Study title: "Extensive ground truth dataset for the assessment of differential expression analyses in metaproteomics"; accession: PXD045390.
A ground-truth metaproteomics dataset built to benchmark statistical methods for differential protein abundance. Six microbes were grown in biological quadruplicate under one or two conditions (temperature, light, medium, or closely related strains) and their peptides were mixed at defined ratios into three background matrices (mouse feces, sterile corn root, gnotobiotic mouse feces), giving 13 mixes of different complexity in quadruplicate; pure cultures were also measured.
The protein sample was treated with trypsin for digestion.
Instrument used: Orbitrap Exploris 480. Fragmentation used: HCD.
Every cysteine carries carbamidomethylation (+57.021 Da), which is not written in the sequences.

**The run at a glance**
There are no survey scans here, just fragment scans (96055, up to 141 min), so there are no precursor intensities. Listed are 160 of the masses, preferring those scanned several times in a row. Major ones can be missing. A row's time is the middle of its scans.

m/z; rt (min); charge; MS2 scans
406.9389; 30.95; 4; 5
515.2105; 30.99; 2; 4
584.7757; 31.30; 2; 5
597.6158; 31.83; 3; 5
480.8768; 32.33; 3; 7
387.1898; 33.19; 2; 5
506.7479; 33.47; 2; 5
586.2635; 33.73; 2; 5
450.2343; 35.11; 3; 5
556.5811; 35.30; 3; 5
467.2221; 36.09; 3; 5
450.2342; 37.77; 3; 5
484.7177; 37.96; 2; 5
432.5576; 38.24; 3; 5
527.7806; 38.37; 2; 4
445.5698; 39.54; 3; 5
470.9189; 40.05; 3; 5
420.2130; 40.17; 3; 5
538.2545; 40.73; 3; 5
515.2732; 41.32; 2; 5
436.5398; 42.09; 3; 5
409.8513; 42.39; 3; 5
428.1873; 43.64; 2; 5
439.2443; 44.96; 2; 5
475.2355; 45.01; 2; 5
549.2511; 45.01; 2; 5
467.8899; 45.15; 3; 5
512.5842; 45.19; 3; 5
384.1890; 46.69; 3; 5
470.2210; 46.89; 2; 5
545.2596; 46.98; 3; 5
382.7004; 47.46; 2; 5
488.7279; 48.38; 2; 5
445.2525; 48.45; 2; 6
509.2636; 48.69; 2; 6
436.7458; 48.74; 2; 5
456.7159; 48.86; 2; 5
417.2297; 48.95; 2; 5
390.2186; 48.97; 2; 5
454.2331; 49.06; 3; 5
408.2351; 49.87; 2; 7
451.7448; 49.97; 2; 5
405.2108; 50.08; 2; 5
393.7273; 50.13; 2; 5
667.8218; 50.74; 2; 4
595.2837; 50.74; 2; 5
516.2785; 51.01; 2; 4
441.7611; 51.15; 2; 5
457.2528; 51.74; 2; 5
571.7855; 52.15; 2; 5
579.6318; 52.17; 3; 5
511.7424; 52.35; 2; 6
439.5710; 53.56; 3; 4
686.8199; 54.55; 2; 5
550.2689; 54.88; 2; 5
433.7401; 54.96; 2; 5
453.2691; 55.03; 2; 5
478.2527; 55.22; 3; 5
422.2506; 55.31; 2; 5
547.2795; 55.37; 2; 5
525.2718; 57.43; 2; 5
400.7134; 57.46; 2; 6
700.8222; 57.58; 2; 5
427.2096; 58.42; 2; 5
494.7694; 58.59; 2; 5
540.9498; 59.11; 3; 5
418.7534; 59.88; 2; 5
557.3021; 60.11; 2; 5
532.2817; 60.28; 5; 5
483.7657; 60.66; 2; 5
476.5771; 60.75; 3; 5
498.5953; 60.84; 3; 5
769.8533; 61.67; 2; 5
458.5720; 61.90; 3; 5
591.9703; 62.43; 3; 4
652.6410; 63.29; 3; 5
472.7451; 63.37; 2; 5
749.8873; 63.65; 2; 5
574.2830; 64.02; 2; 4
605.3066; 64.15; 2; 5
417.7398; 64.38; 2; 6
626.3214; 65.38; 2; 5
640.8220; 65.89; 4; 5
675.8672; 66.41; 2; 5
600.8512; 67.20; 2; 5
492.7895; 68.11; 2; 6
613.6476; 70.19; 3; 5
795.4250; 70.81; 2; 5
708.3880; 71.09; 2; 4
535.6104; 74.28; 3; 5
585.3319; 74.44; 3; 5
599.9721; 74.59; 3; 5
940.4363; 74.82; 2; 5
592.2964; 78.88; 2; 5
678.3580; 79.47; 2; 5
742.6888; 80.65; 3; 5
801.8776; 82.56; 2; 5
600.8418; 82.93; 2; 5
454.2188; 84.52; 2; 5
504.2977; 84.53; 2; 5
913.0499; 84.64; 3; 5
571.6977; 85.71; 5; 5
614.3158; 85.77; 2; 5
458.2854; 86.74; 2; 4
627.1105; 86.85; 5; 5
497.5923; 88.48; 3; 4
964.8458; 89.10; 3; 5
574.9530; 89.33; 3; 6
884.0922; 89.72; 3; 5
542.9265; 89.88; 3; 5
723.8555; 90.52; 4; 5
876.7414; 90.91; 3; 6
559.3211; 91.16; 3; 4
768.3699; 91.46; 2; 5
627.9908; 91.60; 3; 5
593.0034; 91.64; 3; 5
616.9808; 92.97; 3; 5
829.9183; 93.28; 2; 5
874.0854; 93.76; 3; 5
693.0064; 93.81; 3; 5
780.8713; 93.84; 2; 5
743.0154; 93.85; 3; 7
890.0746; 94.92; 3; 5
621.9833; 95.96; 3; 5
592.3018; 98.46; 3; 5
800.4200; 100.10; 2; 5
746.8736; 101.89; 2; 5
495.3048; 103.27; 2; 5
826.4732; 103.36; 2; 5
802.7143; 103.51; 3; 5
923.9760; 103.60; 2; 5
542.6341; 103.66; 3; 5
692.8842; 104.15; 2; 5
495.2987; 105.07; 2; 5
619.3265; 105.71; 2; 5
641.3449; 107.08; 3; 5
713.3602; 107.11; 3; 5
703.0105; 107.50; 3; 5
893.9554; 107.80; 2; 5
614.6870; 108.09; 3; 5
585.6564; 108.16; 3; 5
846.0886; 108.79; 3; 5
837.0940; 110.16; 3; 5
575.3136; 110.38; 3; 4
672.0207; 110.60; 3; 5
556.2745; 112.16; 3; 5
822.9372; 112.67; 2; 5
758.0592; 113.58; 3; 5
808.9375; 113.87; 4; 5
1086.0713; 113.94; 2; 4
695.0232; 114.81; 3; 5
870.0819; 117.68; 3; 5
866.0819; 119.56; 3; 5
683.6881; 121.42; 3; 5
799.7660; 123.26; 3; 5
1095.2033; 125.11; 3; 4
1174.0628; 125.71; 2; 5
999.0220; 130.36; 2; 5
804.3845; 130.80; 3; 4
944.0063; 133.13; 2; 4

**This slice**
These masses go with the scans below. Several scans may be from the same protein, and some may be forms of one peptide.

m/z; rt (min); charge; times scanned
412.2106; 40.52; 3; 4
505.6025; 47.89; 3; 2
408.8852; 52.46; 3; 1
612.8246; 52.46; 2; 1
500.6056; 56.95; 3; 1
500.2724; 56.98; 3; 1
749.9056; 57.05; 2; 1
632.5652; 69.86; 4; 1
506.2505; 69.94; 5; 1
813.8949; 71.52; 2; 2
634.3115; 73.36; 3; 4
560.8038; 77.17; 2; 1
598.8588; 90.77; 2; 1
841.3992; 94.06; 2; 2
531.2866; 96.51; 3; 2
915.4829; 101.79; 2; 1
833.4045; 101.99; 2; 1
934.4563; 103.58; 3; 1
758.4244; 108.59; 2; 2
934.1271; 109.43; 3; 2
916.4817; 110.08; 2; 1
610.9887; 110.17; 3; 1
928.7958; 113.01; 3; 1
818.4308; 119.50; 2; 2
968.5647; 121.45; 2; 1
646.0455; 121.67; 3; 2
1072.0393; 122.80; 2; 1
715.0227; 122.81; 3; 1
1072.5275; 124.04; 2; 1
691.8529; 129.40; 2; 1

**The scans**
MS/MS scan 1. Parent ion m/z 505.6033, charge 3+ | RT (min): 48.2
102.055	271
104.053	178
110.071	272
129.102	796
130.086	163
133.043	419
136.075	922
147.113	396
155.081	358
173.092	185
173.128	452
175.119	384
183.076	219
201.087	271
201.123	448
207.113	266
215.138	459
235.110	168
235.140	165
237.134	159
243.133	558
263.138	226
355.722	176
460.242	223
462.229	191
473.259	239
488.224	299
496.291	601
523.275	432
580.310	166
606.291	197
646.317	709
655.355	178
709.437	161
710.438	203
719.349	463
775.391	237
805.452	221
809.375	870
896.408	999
Matches: {"LEINPTKPM[+15.9949]ATQR": 0.90}
Protein: NADP-dependent malate dehydrogenase (Decarboxylating) (tme, Q1MMA4, Rhizobium johnstonii)
Interpreted peaks: immonium E at 102.06, immonium M at 104.05, y1 at 175.12, a2 at 215.14, b2 at 243.13, y9++ at 523.28, y6-CH4SO at 655.36, y6 at 719.35

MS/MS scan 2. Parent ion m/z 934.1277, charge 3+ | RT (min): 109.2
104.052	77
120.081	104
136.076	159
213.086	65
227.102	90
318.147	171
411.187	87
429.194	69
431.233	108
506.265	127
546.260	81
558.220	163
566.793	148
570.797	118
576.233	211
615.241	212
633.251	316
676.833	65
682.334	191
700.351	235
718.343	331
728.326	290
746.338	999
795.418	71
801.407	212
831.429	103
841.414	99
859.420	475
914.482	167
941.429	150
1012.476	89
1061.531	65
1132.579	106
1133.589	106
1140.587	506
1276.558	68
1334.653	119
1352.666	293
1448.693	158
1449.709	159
Matches: {"SM[+15.9949]AERPIIFAMANPDPEITPEEVAR": 0.90}
Protein: NADP-dependent malate dehydrogenase (Decarboxylating) (tme, Q1MMA4, Rhizobium johnstonii)
Interpreted peaks: immonium M at 104.05, immonium F at 120.08, int. EEVA at 429.19, b10++ at 566.79, y10++ at 570.80, y12++ at 676.83, y6 at 700.35, b7 at 801.41, b8 at 914.48, b9 at 1061.53, b10 at 1132.58, b10 isotope at 1133.59, y10 at 1140.59, b12 at 1334.65, y12 at 1352.67, b13 at 1448.69, y13-NH3 at 1449.71

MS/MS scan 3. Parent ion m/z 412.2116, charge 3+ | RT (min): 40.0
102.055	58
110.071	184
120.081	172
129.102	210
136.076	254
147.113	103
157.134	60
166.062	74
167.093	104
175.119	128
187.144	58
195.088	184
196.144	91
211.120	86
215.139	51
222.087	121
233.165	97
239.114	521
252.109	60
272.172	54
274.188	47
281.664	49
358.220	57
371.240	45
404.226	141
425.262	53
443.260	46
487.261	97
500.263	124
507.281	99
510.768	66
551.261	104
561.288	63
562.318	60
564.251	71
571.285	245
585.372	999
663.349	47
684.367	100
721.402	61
Matches: {"IRDDAIM[+15.9949]ATGR": 0.90}
Protein: NADP-dependent malate dehydrogenase (Decarboxylating) (tme, Q1MMA4, Rhizobium johnstonii)
Interpreted peaks: y1 at 175.12, y4 at 404.23, y5-CH4SO at 487.26, y5 at 551.26, b5 at 571.29, b6 at 684.37

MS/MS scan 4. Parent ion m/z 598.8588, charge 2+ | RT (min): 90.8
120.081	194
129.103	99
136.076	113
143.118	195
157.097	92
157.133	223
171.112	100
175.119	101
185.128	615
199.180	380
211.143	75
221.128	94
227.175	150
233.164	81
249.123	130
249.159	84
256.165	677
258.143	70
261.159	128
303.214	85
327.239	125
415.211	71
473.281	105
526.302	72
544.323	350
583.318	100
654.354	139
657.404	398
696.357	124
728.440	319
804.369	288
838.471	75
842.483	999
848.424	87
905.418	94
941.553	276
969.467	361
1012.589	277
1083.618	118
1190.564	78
Matches: {"IAAVNALANLAR": 0.99}
Protein: NADP-dependent malate dehydrogenase (Decarboxylating) (tme, Q1MMA4, Rhizobium johnstonii)
Interpreted peaks: int. AV-CO at 143.12, a2 at 157.13, int. AV at 171.11, y1 at 175.12, b2 at 185.13, b3 at 256.17, y4 at 473.28, y5 at 544.32, y6 at 657.40, y7 at 728.44, b9 at 838.47, y8 at 842.48, y9 at 941.55, y10 at 1012.59, y11 at 1083.62

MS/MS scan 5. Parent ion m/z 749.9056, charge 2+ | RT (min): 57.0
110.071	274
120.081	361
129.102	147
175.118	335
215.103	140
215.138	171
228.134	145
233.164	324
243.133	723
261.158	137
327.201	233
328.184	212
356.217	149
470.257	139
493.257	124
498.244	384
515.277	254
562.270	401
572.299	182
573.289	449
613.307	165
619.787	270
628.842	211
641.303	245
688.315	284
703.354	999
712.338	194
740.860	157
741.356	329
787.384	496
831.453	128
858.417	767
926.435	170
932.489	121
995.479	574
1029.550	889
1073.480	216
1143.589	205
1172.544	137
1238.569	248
Against scan 1, this peptide measures about 15.99 Da lighter. Shared peaks include that scan's b2 and y1. Moved by the same mass, divided by the ion's charge: that scan's y6 to 703.35, y9++ to 515.28.
Matches: {"LEINPTKPMATQR": 0.99}
Protein: NADP-dependent malate dehydrogenase (Decarboxylating) (tme, Q1MMA4, Rhizobium johnstonii)
Interpreted peaks: y1 at 175.12, a2 at 215.14, b2 at 243.13, int. PTK at 327.20, b3 at 356.22, b4 at 470.26, y9++ at 515.28, y10++ at 572.30, y11++ at 628.84, y6 at 703.35, y7 at 831.45, y8 at 932.49, y9 at 1029.55, y10 at 1143.59
Apparently also in the isolation window: FLDGAHAVDNHFR/2 at m/z 749.86, with b2 at 261.16, y4 at 573.29, b6 at 641.30, y5 at 688.32, b7 at 712.34, y6 at 787.38, y7 at 858.42, b9 at 926.44, y8 at 995.48, y11 at 1238.57

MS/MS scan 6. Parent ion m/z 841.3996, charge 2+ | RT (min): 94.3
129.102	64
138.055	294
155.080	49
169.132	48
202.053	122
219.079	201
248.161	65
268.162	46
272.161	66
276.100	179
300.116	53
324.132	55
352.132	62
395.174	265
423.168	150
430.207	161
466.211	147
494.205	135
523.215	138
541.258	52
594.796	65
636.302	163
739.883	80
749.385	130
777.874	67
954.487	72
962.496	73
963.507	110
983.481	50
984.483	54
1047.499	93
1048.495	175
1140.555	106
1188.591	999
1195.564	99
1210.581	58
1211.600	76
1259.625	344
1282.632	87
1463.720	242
Matches: {"AM[+15.9949]GFAPENVILCDTK": 0.99}
Protein: NADP-dependent malate dehydrogenase (Decarboxylating) (tme, Q1MMA4, Rhizobium johnstonii)
Interpreted peaks: y1-H2O at 129.10, b2-CH4SO at 155.08, b2 at 219.08, y2 at 248.16, b3 at 276.10, int. M[+15.9949]GF at 352.13, a4 at 395.17, b4 at 423.17, b5-CH4SO at 430.21, a5 at 466.21, b5 at 494.21, y4 at 523.22, y10++ at 594.80, y5 at 636.30, y6 at 749.39, y8 at 962.50, y10 at 1188.59, y11 at 1259.63, y13 at 1463.72

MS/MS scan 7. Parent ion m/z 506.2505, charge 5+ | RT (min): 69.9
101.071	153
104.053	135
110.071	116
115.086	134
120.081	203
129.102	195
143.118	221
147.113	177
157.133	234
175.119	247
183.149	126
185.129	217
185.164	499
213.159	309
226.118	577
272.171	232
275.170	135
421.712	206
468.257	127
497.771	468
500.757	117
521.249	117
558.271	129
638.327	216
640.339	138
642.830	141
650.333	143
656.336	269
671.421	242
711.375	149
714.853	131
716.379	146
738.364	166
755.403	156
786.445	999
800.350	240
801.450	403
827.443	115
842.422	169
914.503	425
Matches: {"DRPVTSVTDQEALDFHAMGRPGK": 0.90}
Protein: NADP-dependent malate dehydrogenase (Decarboxylating) (tme, Q1MMA4, Rhizobium johnstonii)
Interpreted peaks: immonium Q at 101.07, immonium M at 104.05, immonium H at 110.07, immonium F at 120.08, y1-H2O at 129.10, y1 at 147.11, b4-NH3++ at 226.12, b4 at 468.26, y9++ at 500.76, y10++ at 558.27, b6-H2O at 638.33, y12++ at 650.33, b6 at 656.34, y13++ at 714.85, y7 at 716.38, b7-NH3 at 738.36, b7 at 755.40

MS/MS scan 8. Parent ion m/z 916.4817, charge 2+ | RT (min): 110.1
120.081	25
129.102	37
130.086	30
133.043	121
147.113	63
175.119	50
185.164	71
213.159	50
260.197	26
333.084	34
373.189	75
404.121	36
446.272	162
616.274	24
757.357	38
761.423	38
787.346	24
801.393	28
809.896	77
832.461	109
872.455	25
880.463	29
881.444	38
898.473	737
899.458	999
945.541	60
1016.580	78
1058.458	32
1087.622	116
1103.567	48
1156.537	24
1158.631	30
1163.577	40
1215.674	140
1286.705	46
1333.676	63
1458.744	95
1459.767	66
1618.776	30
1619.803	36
Matches: {"LVCN[+0.9840]GAGAAAIACVELIK isolated at M+1": 0.90}
Protein: NADP-dependent malate dehydrogenase (Decarboxylating) (tme, Q1MMA4, Rhizobium johnstonii)
Interpreted peaks: y1-H2O at 129.10, y1-NH3 at 130.09, immonium C(cam) at 133.04, y1 at 147.11, a2 at 185.16, b2 at 213.16, y2 at 260.20, int. CN[+0.9840]G at 333.08, b3 at 373.19, int. CN[+0.9840]GA at 404.12, b6 at 616.27, y6 at 761.42, y16-NH3++ at 801.39, y16++ at 809.90, y7 at 832.46, y8 at 945.54, y9 at 1016.58, y10 at 1087.62, y12 at 1215.67, y13 at 1286.71, y15 at 1458.74, y16 at 1618.78

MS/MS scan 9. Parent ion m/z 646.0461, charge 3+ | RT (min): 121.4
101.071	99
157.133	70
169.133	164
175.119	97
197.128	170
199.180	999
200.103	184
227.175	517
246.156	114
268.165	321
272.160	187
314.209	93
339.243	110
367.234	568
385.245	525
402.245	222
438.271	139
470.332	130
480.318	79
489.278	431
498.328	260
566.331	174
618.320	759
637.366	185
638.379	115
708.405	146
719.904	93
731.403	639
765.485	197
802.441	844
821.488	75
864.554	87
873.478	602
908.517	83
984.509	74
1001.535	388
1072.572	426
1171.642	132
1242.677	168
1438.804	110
Matches: {"LISAIPVAVAQAAIESGVAR": 0.99}
Protein: NADP-dependent malate dehydrogenase (Decarboxylating) (tme, Q1MMA4, Rhizobium johnstonii)
Interpreted peaks: immonium Q at 101.07, int. PV-CO at 169.13, y1 at 175.12, int. PV at 197.13, a2 at 199.18, int. AQ at 200.10, b2 at 227.18, y2 at 246.16, int. PVA at 268.17, int. ISA at 272.16, b3 at 314.21, b4-H2O at 367.23, b4 at 385.25, y4 at 402.25, int. PVAVA at 438.27, a5 at 470.33, b5-H2O at 480.32, y5 at 489.28, b5 at 498.33, int. PVAVAQ at 566.33, y6 at 618.32, y15++ at 719.90, y7 at 731.40, b8 at 765.49, y8 at 802.44, b9 at 864.55, y9 at 873.48, y10-NH3 at 984.51, y10 at 1001.54, y11 at 1072.57, y12 at 1171.64, y13 at 1242.68, y15 at 1438.80

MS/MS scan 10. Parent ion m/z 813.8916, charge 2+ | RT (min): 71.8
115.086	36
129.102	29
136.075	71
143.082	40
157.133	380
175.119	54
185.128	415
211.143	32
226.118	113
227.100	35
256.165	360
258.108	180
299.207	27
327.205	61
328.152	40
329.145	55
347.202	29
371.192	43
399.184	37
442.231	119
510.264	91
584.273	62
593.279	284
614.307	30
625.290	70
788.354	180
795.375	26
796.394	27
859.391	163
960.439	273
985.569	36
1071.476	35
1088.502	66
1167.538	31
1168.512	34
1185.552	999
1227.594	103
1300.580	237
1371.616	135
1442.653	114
Matches: {"AIAADPQTAYDYTAR": 0.99}
Protein: NADP-dependent malate dehydrogenase (Decarboxylating) (tme, Q1MMA4, Rhizobium johnstonii)
Interpreted peaks: int. AA-CO at 115.09, immonium Y at 136.08, int. AA at 143.08, a2 at 157.13, y1 at 175.12, b2 at 185.13, int. PQ at 226.12, b3 at 256.17, int. AAD at 258.11, a4 at 299.21, b4 at 327.21, y3 at 347.20, int. IAAD at 371.19, b5 at 442.23, y4 at 510.26, y10-H2O++ at 584.27, y10++ at 593.28, y5 at 625.29, y6 at 788.35, y7 at 859.39, y8 at 960.44, y9-NH3 at 1071.48, y9 at 1088.50, y10-H2O at 1167.54, y10 at 1185.55, y11 at 1300.58, y12 at 1371.62, y13 at 1442.65

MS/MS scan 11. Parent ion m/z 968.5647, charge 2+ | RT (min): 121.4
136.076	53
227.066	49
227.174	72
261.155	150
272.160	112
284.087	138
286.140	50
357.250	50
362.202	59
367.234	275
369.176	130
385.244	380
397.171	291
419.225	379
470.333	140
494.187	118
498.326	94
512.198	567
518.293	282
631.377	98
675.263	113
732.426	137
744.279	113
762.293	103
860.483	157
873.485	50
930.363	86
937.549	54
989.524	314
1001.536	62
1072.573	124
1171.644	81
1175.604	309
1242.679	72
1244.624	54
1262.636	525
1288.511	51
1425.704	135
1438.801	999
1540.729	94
Same neutral mass as scan 9, in a different charge state and at about the same time. Recurring here: scan 9's b4, b5, y9, y10, y11, y12, y13 and y15.
Matches: {"LISAIPVAVAQAAIESGVAR": 0.90}
Protein: NADP-dependent malate dehydrogenase (Decarboxylating) (tme, Q1MMA4, Rhizobium johnstonii)
Interpreted peaks: b2 at 227.17, int. ISA at 272.16, a4 at 357.25, b4-H2O at 367.23, b4 at 385.24, a5 at 470.33, b5 at 498.33, y9 at 873.49, y10 at 1001.54, y11 at 1072.57, y12 at 1171.64, y13 at 1242.68, y15 at 1438.80

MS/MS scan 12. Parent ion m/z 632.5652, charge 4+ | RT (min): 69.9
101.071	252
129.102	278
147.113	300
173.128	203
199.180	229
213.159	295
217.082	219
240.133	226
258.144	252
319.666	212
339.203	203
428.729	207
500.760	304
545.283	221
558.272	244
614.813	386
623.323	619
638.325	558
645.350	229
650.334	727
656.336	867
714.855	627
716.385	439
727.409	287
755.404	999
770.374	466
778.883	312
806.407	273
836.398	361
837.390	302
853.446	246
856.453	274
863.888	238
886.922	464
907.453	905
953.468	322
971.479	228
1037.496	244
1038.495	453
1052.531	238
Same neutral mass as scan 7, in a different charge state and at about the same time. The peaks in common include scan 7's b6, b7, y1, y7, y9++, y10++, y12++ and y13++.
Matches: {"DRPVTSVTDQEALDFHAMGRPGK": 0.99}
Protein: NADP-dependent malate dehydrogenase (Decarboxylating) (tme, Q1MMA4, Rhizobium johnstonii)
Interpreted peaks: immonium Q at 101.07, y1-H2O at 129.10, y1 at 147.11, int. TD at 217.08, b6-H2O++ at 319.67, b8++ at 428.73, y9++ at 500.76, y10++ at 558.27, y11++ at 614.81, b6-H2O at 638.33, y6 at 645.35, y12++ at 650.33, b6 at 656.34, y13++ at 714.86, y7 at 716.39, a7 at 727.41, b7 at 755.40, y14-NH3++ at 770.37, y14++ at 778.88, y15++ at 836.40, y8 at 853.45, b8 at 856.45, y16++ at 886.92, b9-H2O at 953.47, b9 at 971.48

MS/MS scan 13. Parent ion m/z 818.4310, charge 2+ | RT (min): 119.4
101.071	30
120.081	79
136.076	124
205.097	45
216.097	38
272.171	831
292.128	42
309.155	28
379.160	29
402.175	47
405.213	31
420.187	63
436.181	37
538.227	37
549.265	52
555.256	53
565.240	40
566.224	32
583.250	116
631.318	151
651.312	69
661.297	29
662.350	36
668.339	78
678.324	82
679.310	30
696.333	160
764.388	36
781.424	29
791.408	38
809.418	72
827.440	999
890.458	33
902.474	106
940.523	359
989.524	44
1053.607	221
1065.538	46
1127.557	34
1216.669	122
Matches: {"FGSQYIIPVPFDPR": 0.99}
Protein: NADP-dependent malate dehydrogenase (Decarboxylating) (tme, Q1MMA4, Rhizobium johnstonii)
Interpreted peaks: immonium Q at 101.07, immonium F at 120.08, immonium Y at 136.08, b2 at 205.10, int. SQ at 216.10, y2 at 272.17, b3 at 292.13, int. SQY at 379.16, b4-H2O at 402.18, int. QYI at 405.21, b4 at 420.19, int. GSQY at 436.18, a5 at 555.26, b5-H2O at 565.24, b5-NH3 at 566.22, b5 at 583.25, y5 at 631.32, a6 at 668.34, b6-H2O at 678.32, b6-NH3 at 679.31, b6 at 696.33, a7 at 781.42, b7-H2O at 791.41, b7 at 809.42, y7 at 827.44, y8 at 940.52, y9 at 1053.61, y10 at 1216.67
Apparently also in the isolation window: TAEPFVVEVLSEASR/2 at m/z 817.42, with y5 at 549.27, y6 at 662.35, y8 at 890.46, y9 at 989.52

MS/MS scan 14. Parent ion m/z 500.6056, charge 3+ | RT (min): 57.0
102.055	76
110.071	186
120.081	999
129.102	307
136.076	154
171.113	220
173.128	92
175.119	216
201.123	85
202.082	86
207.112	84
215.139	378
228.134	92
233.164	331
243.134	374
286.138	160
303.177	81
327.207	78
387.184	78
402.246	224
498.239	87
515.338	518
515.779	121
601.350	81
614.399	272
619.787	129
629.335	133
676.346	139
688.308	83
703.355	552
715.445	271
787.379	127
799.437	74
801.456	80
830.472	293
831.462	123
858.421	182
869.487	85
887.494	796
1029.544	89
Matches: {"LEINPTKPMATQR isolated at M+1": 0.50, "LEIN[+0.9840]PTKPMATQR": 0.50}
Deamidation and a 13C precursor both add about 1 Da.
Protein: NADP-dependent malate dehydrogenase (Decarboxylating) (tme, Q1MMA4, Rhizobium johnstonii)
Interpreted peaks for the first candidate: immonium E at 102.06, y1 at 175.12, a2 at 215.14, b2 at 243.13, y2 at 303.18, y6 at 703.36, y9 at 1029.54

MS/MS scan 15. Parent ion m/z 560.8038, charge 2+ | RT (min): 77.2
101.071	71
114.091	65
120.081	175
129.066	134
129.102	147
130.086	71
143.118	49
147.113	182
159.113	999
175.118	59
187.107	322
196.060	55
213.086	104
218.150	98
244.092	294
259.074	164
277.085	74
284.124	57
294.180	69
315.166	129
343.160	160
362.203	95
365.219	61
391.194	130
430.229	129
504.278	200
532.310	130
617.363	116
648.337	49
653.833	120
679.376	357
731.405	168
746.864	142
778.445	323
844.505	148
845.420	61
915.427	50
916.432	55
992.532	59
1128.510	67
Matches: {"GADVVFGLSQK": 0.99}
Protein: NADP-dependent malate dehydrogenase (Decarboxylating) (tme, Q1MMA4, Rhizobium johnstonii)
Interpreted peaks: a2 at 101.07, immonium F at 120.08, b2 at 129.07, y1-H2O at 129.10, y1-NH3 at 130.09, y1 at 147.11, b3 at 244.09, a4 at 315.17, b4 at 343.16, y3 at 362.20, y5 at 532.31, y6 at 679.38, y7 at 778.45, y9 at 992.53
Apparently also in the isolation window: EM[+15.9949]LNILSER/2 at m/z 560.79, with y1 at 175.12, b2 at 277.09, y3 at 391.19, y4 at 504.28, y5 at 617.36, y6 at 731.41

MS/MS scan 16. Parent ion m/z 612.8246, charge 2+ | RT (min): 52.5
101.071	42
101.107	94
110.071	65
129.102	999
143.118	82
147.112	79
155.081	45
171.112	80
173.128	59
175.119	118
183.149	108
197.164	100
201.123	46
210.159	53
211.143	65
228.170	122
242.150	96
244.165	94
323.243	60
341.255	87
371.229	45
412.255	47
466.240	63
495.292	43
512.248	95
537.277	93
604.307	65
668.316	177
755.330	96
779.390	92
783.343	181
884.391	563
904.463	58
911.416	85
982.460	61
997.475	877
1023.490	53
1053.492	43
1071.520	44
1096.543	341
Matches: {"KVITDMAGYAR": 0.99}
Protein: NADP-dependent malate dehydrogenase (Decarboxylating) (tme, Q1MMA4, Rhizobium johnstonii)
Interpreted peaks: a1 at 101.11, y1 at 175.12, b2-H2O at 210.16, b2-NH3 at 211.14, b2 at 228.17, b3-H2O at 323.24, b3 at 341.26, y4 at 466.24, y5 at 537.28, parent-NH3++ at 604.31, y6 at 668.32, y7 at 783.34, y8 at 884.39, y9 at 997.48, y10 at 1096.54

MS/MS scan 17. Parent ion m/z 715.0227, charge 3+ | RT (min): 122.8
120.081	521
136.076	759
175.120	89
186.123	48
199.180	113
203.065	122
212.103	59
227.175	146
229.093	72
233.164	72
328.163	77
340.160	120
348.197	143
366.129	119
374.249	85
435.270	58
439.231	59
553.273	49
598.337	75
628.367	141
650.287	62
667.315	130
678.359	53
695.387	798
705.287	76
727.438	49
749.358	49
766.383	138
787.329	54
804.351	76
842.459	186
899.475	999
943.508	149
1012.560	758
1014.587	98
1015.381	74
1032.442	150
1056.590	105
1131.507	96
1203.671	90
Matches: {"SDYPNQVNNVLGFPYIFR": 0.99}
Protein: NADP-dependent malate dehydrogenase (Decarboxylating) (tme, Q1MMA4, Rhizobium johnstonii)
Interpreted peaks: immonium F at 120.08, immonium Y at 136.08, y1 at 175.12, b2 at 203.07, int. PN at 212.10, int. NN at 229.09, int. VNN at 328.16, int. PNQ at 340.16, y5++ at 348.20, b3 at 366.13, y3 at 435.27, int. PNQV at 439.23, int. PNQVN at 553.27, y4 at 598.34, int. PNQVNN at 667.32, y5-NH3 at 678.36, y5 at 695.39, b6 at 705.29, b7-NH3 at 787.33, b7 at 804.35, y6 at 842.46, y7 at 899.48, y8 at 1012.56, b9 at 1032.44, b10 at 1131.51
Apparently also in the isolation window: LLFLTDVPGVLDK/2 at m/z 715.42, with b2 at 227.18, y6 at 628.37, y7 at 727.44, y9 at 943.51, y10 at 1056.59

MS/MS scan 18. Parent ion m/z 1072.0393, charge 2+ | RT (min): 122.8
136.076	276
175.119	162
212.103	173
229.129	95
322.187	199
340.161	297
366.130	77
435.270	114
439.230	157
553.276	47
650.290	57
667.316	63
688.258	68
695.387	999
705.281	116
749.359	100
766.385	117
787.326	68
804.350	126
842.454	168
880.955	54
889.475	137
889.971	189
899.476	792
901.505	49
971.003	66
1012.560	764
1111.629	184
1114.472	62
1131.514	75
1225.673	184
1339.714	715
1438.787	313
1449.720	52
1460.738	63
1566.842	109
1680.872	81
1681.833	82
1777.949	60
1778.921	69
The same neutral mass as scan 17, in a different charge state and at about the same time. Shared peaks include that scan's b7, b10, y1, y3, y5, y6, y7 and y8.
Matches: {"SDYPNQVNNVLGFPYIFR": 0.99}
Protein: NADP-dependent malate dehydrogenase (Decarboxylating) (tme, Q1MMA4, Rhizobium johnstonii)
Interpreted peaks: immonium Y at 136.08, y1 at 175.12, int. PN at 212.10, y2 at 322.19, int. PNQ at 340.16, b3 at 366.13, y3 at 435.27, int. PNQV at 439.23, int. PNQVN at 553.28, int. PNQVNN at 667.32, b6-NH3 at 688.26, y5 at 695.39, b6 at 705.28, b7-NH3 at 787.33, b7 at 804.35, y6 at 842.45, y15-NH3++ at 880.96, y15++ at 889.48, y15++ isotope at 889.97, y7 at 899.48, y16++ at 971.00, y8 at 1012.56, y9 at 1111.63, b10-NH3 at 1114.47, b10 at 1131.51, y10 at 1225.67, y11 at 1339.71, y12 at 1438.79, y13 at 1566.84, y14 at 1680.87, y15 at 1777.95

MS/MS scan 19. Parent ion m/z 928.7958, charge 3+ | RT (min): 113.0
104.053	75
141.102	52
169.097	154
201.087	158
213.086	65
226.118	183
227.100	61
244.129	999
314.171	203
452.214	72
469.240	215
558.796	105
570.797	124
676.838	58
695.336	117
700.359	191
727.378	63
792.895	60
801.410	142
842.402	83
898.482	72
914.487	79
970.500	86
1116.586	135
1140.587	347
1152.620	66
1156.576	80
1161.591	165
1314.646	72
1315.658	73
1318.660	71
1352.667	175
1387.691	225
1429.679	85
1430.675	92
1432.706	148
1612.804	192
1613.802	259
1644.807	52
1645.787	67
Relative to scan 2, this peptide measures about 16.00 Da lighter. Shared peaks include that scan's y6, y10, y10++, y12 and y12++. Moved by the same mass, divided by the ion's charge: scan 2's b8 to 898.48, b10 to 1116.59, b10++ to 558.80, b12 to 1318.66, b13 to 1432.71.
Matches: {"SMAERPIIFAMANPDPEITPEEVAR": 0.90}
Protein: NADP-dependent malate dehydrogenase (Decarboxylating) (tme, Q1MMA4, Rhizobium johnstonii)
Interpreted peaks: immonium M at 104.05, b10++ at 558.80, y10++ at 570.80, y12++ at 676.84, y6 at 700.36, y7 at 801.41, b8 at 898.48, y8 at 914.49, b10 at 1116.59, y10 at 1140.59, b12 at 1318.66, y12 at 1352.67, b13 at 1432.71
Apparently also in the isolation window: AEILDGTWKFPEPQPAG/2 at m/z 928.47, with b2 at 201.09, y3 at 244.13, b3 at 314.17, y5 at 469.24, y7 at 695.34, y8 at 842.40, y9 at 970.50, y10 at 1156.58, b10 at 1161.59, y12 at 1314.65, b12 at 1387.69, y13 at 1429.68, b14 at 1612.80

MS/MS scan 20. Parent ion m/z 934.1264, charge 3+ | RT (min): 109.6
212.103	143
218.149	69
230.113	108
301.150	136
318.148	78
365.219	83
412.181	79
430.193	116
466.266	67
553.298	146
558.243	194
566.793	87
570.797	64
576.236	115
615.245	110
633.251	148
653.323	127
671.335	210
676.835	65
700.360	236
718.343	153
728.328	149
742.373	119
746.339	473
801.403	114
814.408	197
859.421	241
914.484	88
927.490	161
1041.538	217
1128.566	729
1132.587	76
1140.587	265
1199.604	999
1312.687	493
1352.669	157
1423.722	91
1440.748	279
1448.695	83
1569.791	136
Same precursor as scan 2 and at about the same time. Recurring here: scan 2's b10, b10++, b13, y6, y10, y10++, y12 and y12++.
Matches: {"SM[+15.9949]AERPIIFAMANPDPEITPEEVAR": 0.90}
Protein: NADP-dependent malate dehydrogenase (Decarboxylating) (tme, Q1MMA4, Rhizobium johnstonii)
Interpreted peaks: b10++ at 566.79, y10++ at 570.80, y12++ at 676.84, y6 at 700.36, b7 at 801.40, b8 at 914.48, b10 at 1132.59, y10 at 1140.59, y12 at 1352.67, b13 at 1448.70

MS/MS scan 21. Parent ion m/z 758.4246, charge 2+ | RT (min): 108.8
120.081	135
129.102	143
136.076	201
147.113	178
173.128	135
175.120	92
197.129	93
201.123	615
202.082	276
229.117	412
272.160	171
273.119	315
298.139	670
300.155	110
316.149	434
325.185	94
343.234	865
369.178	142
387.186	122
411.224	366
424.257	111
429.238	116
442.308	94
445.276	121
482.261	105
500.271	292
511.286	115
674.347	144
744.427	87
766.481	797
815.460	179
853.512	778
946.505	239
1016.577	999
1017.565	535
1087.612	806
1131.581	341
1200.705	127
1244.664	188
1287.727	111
Matches: {"DLSLAYSPGVAVPVK": 0.99}
Protein: NADP-dependent malate dehydrogenase (Decarboxylating) (tme, Q1MMA4, Rhizobium johnstonii)
Interpreted peaks: y1-H2O at 129.10, immonium Y at 136.08, y1 at 147.11, int. VP at 197.13, a2 at 201.12, b2 at 229.12, int. SLA at 272.16, b3-H2O at 298.14, b3 at 316.15, int. PGVA at 325.19, y3 at 343.23, b4-H2O at 411.22, int. PGVAV at 424.26, b4 at 429.24, b5-H2O at 482.26, b5 at 500.27, y8 at 766.48, y9 at 853.51, y10 at 1016.58, y11 at 1087.61, y12 at 1200.71, y13 at 1287.73
Apparently also in the isolation window: NSALNAMADAILANK/2 at m/z 758.89, with b2 at 202.08, b3 at 273.12, y4 at 445.28, y7 at 744.43, y8 at 815.46, y9 at 946.51, y11 at 1131.58, y12 at 1244.66

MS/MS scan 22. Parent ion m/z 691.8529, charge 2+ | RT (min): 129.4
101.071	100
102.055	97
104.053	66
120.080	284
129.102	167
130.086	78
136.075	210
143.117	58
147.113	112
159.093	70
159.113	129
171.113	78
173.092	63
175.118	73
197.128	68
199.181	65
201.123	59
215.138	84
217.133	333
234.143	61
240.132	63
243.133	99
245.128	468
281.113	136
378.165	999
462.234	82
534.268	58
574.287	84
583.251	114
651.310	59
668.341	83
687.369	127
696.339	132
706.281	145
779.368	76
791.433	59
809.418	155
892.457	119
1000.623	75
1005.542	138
Against scan 13, this peptide measures about 253.16 Da lighter. The peaks in common include that scan's b5, b6 and b7. Moved by the same mass: that scan's y5 to 378.17 (y3 here), y7 to 574.29 (y5 here), y8 to 687.37 (y6 here).
Matches: {"FGSQYIIPVPFD": 0.85}
Protein: NADP-dependent malate dehydrogenase (Decarboxylating) (tme, Q1MMA4, Rhizobium johnstonii)
Interpreted peaks: immonium Q at 101.07, immonium F at 120.08, immonium Y at 136.08, int. PV at 197.13, int. PF-CO at 217.13, int. PF at 245.13, y2 at 281.11, y3 at 378.17, y5 at 574.29, b5 at 583.25, a6 at 668.34, y6 at 687.37, b6 at 696.34, b7 at 809.42, b9 at 1005.54

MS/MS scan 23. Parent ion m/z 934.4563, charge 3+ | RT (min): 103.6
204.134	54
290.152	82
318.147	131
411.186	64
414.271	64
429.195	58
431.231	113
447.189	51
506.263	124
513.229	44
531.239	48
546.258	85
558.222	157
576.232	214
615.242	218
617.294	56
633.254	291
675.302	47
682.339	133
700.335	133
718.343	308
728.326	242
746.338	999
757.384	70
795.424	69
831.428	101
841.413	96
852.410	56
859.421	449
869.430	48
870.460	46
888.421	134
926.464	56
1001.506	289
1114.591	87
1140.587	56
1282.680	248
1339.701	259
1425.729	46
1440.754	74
Matches: {"SMAERPIIFAM[+15.9949]AN[+0.9840]PDPEITPEEVAR": 0.20, "SMAERPIIFAM[+15.9949]ANPDPEITPEEVAR isolated at M+1": 0.15, "SM[+15.9949]AERPIIFAMANPDPEITPEEVAR isolated at M+1": 0.10}
Protein: NADP-dependent malate dehydrogenase (Decarboxylating) (tme, Q1MMA4, Rhizobium johnstonii), if the peptide is right
Interpreted peaks for the first candidate: y6-H2O at 682.34, y10 at 1140.59

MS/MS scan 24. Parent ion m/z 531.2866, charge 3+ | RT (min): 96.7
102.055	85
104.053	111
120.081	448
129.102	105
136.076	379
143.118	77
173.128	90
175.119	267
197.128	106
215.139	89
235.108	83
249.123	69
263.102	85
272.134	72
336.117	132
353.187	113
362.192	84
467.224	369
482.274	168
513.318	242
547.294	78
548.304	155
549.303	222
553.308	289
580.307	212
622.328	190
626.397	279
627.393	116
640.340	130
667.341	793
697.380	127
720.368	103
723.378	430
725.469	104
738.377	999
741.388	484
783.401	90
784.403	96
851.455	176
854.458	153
Matches: {"RDPIASTLASLYER": 0.99}
Protein: NADP-dependent malate dehydrogenase (Decarboxylating) (tme, Q1MMA4, Rhizobium johnstonii)
Interpreted peaks: immonium E at 102.06, immonium Y at 136.08, y1 at 175.12, int. TL-H2O at 197.13, int. TL at 215.14, b2 at 272.13, b7-H2O++ at 362.19, y3 at 467.22, b4 at 482.27, b5 at 553.31, y4 at 580.31, b6-H2O at 622.33, b6 at 640.34, y5 at 667.34, y6-H2O at 720.37, b7-H2O at 723.38, y6 at 738.38, b7 at 741.39, y7 at 851.46

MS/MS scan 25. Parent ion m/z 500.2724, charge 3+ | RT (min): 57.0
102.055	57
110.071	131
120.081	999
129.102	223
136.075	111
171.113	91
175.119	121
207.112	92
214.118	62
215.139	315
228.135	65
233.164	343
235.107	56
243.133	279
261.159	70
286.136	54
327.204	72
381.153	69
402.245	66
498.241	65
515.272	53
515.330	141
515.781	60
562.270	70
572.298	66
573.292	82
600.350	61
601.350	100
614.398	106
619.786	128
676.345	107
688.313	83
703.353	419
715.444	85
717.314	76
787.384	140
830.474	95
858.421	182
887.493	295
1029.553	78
The same neutral mass as scan 5, in a different charge state and at about the same time. The peaks in common include scan 5's b2, y1, y6, y9, y9++ and y10++.
Matches: {"LEINPTKPMATQR": 0.90}
Protein: NADP-dependent malate dehydrogenase (Decarboxylating) (tme, Q1MMA4, Rhizobium johnstonii)
Interpreted peaks: immonium E at 102.06, y1 at 175.12, a2 at 215.14, b2 at 243.13, int. PTK at 327.20, y9++ at 515.27, y10++ at 572.30, y6 at 703.35, y9 at 1029.55
Apparently also in the isolation window: IGDTVIVQR/2 at m/z 500.79, with b2 at 171.11, y3 at 402.25, y4 at 515.33, y5 at 614.40, y6 at 715.44, y7 at 830.47, y8 at 887.49

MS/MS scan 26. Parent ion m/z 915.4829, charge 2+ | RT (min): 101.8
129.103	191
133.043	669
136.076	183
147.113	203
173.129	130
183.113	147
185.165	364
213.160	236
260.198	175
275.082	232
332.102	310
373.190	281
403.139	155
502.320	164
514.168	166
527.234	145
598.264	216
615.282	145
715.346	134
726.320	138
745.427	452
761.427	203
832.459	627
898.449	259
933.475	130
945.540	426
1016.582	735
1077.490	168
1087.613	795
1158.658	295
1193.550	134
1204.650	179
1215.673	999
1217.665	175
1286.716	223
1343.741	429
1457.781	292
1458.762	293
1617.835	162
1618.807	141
Matches: {"LVCNGAGAAAIACVELIK": 0.99}
Protein: NADP-dependent malate dehydrogenase (Decarboxylating) (tme, Q1MMA4, Rhizobium johnstonii)
Interpreted peaks: y1-H2O at 129.10, immonium C(cam) at 133.04, y1 at 147.11, a2 at 185.17, b2 at 213.16, y2 at 260.20, int. CN at 275.08, int. CNG at 332.10, b3 at 373.19, int. CNGA at 403.14, y4 at 502.32, b5-NH3 at 527.23, b6-NH3 at 598.26, b6 at 615.28, b8-NH3 at 726.32, y6 at 761.43, y7 at 832.46, y8 at 945.54, y9 at 1016.58, y10 at 1087.61, y11 at 1158.66, y12 at 1215.67, y13 at 1286.72, y14 at 1343.74, y15 at 1457.78, y16 at 1617.84

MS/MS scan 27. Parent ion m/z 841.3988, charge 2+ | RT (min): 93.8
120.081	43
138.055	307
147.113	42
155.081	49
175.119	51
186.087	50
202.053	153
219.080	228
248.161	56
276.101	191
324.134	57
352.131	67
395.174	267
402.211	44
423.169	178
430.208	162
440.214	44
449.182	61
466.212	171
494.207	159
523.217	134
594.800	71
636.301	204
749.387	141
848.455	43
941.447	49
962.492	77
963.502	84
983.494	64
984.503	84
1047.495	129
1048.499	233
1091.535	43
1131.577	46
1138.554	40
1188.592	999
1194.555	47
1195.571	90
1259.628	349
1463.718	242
The same precursor as scan 6 and at about the same time. Recurring here: scan 6's y4, y5, y6, y8, y10, y10++, y11 and y13.
Matches: {"AM[+15.9949]GFAPENVILCDTK": 0.99}
Protein: NADP-dependent malate dehydrogenase (Decarboxylating) (tme, Q1MMA4, Rhizobium johnstonii)
Interpreted peaks: immonium F at 120.08, y1 at 147.11, b2-CH4SO at 155.08, b2 at 219.08, y2 at 248.16, b3 at 276.10, int. M[+15.9949]GF at 352.13, a4 at 395.17, b4 at 423.17, b5-CH4SO at 430.21, int. PENV at 440.21, a5 at 466.21, b5 at 494.21, y4 at 523.22, y10++ at 594.80, y5 at 636.30, y6 at 749.39, y7 at 848.46, y8 at 962.49, y8 isotope at 963.50, y9 at 1091.54, y10 at 1188.59, y11 at 1259.63, y13 at 1463.72

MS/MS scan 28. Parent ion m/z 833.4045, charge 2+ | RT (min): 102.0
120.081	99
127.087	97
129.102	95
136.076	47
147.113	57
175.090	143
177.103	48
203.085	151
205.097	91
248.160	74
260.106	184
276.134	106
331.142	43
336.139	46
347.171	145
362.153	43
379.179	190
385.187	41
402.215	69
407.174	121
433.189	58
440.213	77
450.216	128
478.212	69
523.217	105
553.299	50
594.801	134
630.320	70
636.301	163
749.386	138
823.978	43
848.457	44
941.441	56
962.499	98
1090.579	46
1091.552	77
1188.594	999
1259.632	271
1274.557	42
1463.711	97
Against scan 27, the neutral mass is about 15.99 Da lighter. Recurring here: that scan's y5, y6, y7, y8, y10, y10++, y11 and y13. Moved by the same mass: scan 27's b2 to 203.09, b3 to 260.11, b4 to 407.17, b5 to 478.21.
Matches: {"AMGFAPENVILCDTK": 0.99}
Protein: NADP-dependent malate dehydrogenase (Decarboxylating) (tme, Q1MMA4, Rhizobium johnstonii)
Interpreted peaks: immonium F at 120.08, y1-H2O at 129.10, y1 at 147.11, a2 at 175.09, int. GF-CO at 177.10, b2 at 203.09, int. GF at 205.10, y2 at 248.16, b3 at 260.11, int. GFA at 276.13, int. MGF at 336.14, a4 at 379.18, b4 at 407.17, int. PENV at 440.21, a5 at 450.22, b5 at 478.21, y4 at 523.22, int. PENVI at 553.30, y10++ at 594.80, y11++ at 630.32, y5 at 636.30, y6 at 749.39, y7 at 848.46, y8 at 962.50, y10 at 1188.59, y11 at 1259.63, y13 at 1463.71

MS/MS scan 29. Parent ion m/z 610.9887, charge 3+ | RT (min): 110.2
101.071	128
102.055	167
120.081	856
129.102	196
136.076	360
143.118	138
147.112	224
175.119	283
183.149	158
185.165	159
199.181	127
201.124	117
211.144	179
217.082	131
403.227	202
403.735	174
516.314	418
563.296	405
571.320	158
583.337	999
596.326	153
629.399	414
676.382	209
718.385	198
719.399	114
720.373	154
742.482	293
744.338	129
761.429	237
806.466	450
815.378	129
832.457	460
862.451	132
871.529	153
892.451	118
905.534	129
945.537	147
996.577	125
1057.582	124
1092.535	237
Relative to scan 26, this peptide measures about 0.99 Da heavier. Shared peaks include that scan's y1, y6, y7 and y8.
Matches: {"LVCN[+0.9840]GAGAAAIACVELIK": 0.80}
Protein: NADP-dependent malate dehydrogenase (Decarboxylating) (tme, Q1MMA4, Rhizobium johnstonii), if the peptide is right
Interpreted peaks: immonium E at 102.06, y1-H2O at 129.10, y1 at 147.11, a2 at 185.17, y11-NH3++ at 571.32, b8 at 744.34, y6 at 761.43, b9 at 815.38, y7 at 832.46, y8 at 945.54

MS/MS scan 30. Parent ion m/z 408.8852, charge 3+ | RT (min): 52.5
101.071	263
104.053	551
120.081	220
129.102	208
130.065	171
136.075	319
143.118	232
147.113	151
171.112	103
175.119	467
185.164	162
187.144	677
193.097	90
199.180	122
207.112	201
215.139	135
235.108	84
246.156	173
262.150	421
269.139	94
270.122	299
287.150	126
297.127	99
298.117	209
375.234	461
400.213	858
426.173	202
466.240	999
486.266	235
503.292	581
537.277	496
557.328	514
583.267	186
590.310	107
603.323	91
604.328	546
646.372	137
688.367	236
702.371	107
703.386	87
The same neutral mass as scan 16, in a different charge state and at about the same time. The peaks in common include that scan's y1, y4 and y5.
Matches: {"KVITDMAGYAR": 0.99}
Protein: NADP-dependent malate dehydrogenase (Decarboxylating) (tme, Q1MMA4, Rhizobium johnstonii)
Interpreted peaks: immonium M at 104.05, immonium Y at 136.08, y1 at 175.12, y2 at 246.16, y5++ at 269.14, y4 at 466.24, y5 at 537.28, b5 at 557.33, b6 at 688.37

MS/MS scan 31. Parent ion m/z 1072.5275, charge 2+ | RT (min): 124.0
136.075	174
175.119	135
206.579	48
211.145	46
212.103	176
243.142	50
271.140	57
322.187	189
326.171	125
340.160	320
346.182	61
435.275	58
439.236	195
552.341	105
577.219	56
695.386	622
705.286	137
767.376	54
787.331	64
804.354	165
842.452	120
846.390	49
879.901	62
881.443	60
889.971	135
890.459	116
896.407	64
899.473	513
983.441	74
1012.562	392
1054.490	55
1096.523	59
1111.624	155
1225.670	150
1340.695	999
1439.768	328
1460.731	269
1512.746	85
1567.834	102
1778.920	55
Relative to scan 18, this peptide measures about 0.98 Da heavier. Shared peaks include that scan's y2, y3, y5, y6, y7, y8, y9 and y10. Moved by the same mass, divided by the ion's charge: scan 18's y11 to 1340.70, y12 to 1439.77, y13 to 1567.83, y15 to 1778.92, y15++ to 889.97.
Matches: {"SDYPNQVN[+0.9840]NVLGFPYIFR": 0.98}
Protein: NADP-dependent malate dehydrogenase (Decarboxylating) (tme, Q1MMA4, Rhizobium johnstonii)
Interpreted peaks: immonium Y at 136.08, y1 at 175.12, int. PN at 212.10, y2 at 322.19, int. PNQ at 340.16, y3 at 435.28, b5 at 577.22, y5 at 695.39, b6 at 705.29, b7-NH3 at 787.33, b7 at 804.35, y6 at 842.45, y15-NH3++ at 881.44, y15++ at 889.97, y7 at 899.47, y8 at 1012.56, y9 at 1111.62, y10 at 1225.67, y11 at 1340.70, y12 at 1439.77, y13 at 1567.83, y15 at 1778.92

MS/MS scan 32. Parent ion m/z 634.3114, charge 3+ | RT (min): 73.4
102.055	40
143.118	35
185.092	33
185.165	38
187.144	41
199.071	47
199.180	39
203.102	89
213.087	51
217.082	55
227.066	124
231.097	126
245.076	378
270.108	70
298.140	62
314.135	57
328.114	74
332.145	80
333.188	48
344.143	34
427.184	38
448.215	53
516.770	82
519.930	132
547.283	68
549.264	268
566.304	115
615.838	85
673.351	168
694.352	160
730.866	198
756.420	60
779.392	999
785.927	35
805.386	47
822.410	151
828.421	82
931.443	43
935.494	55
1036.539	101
Matches: {"EDVPDDVVAAYQGNRPR": 0.90}
Protein: NADP-dependent malate dehydrogenase (Decarboxylating) (tme, Q1MMA4, Rhizobium johnstonii)
Interpreted peaks: a1 at 102.06, int. PD-CO at 185.09, int. PD at 213.09, a2 at 217.08, b2-H2O at 227.07, b2 at 245.08, int. PDD at 328.11, b3 at 344.14, int. DVPD at 427.18, y9++ at 516.77, y14+++ at 519.93, y10++ at 566.30, y11++ at 615.84, y12++ at 673.35, y13++ at 730.87, y14++ at 779.39
Apparently also in the isolation window: TETLQFVDTGR/2 at m/z 633.82, with b2 at 231.10, b3 at 332.15, y3 at 333.19, y4 at 448.22, y5 at 547.28, y6 at 694.35, y7 at 822.41, y8 at 935.49, y9 at 1036.54

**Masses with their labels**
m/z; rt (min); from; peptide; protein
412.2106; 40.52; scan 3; IRDDAIM[+15.9949]ATGR; tme
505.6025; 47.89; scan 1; LEINPTKPM[+15.9949]ATQR; tme
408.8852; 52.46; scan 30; KVITDMAGYAR; tme
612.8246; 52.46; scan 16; KVITDMAGYAR; tme
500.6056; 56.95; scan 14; LEINPTKPMATQR isolated at M+1 (uncertain); tme
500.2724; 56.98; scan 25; LEINPTKPMATQR; tme
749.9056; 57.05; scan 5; LEINPTKPMATQR; tme
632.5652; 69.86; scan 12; DRPVTSVTDQEALDFHAMGRPGK; tme
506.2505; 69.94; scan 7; DRPVTSVTDQEALDFHAMGRPGK; tme
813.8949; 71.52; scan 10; AIAADPQTAYDYTAR; tme
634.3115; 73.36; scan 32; EDVPDDVVAAYQGNRPR; tme
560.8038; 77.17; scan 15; GADVVFGLSQK; tme
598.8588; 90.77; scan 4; IAAVNALANLAR; tme
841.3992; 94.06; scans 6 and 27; AM[+15.9949]GFAPENVILCDTK; tme
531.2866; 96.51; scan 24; RDPIASTLASLYER; tme
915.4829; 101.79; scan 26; LVCNGAGAAAIACVELIK; tme
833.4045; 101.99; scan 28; AMGFAPENVILCDTK; tme
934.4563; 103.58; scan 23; SMAERPIIFAM[+15.9949]AN[+0.9840]PDPEITPEEVAR (only a guess); tme, if the peptide is right
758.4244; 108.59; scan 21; DLSLAYSPGVAVPVK; tme
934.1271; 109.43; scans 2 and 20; SM[+15.9949]AERPIIFAMANPDPEITPEEVAR; tme
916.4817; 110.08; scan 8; LVCN[+0.9840]GAGAAAIACVELIK isolated at M+1; tme
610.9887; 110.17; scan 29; LVCN[+0.9840]GAGAAAIACVELIK (uncertain); tme, if the peptide is right
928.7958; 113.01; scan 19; SMAERPIIFAMANPDPEITPEEVAR; tme
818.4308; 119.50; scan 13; FGSQYIIPVPFDPR; tme
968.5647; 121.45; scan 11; LISAIPVAVAQAAIESGVAR; tme
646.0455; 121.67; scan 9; LISAIPVAVAQAAIESGVAR; tme
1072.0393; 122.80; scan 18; SDYPNQVNNVLGFPYIFR; tme
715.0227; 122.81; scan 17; SDYPNQVNNVLGFPYIFR; tme
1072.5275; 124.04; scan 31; SDYPNQVN[+0.9840]NVLGFPYIFR; tme
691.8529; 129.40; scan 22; FGSQYIIPVPFD; tme

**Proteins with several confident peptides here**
- Scans 1, 2, 3, 4, 5, 6, 7, 8, 9, 10, 11, 12, 13, 14, 15, 16, 17, 18, 19, 20, 21, 22, 24, 25, 26, 27, 28, 30, 31 and 32: 17 peptides of NADP-dependent malate dehydrogenase (Decarboxylating) (tme, Q1MMA4, Rhizobium johnstonii). These scans cover residues 8-73, 200-232, 265-275, 285-338, 354-427 and 433-446 of its 761 residues. Scans 23 and 29 may belong here too.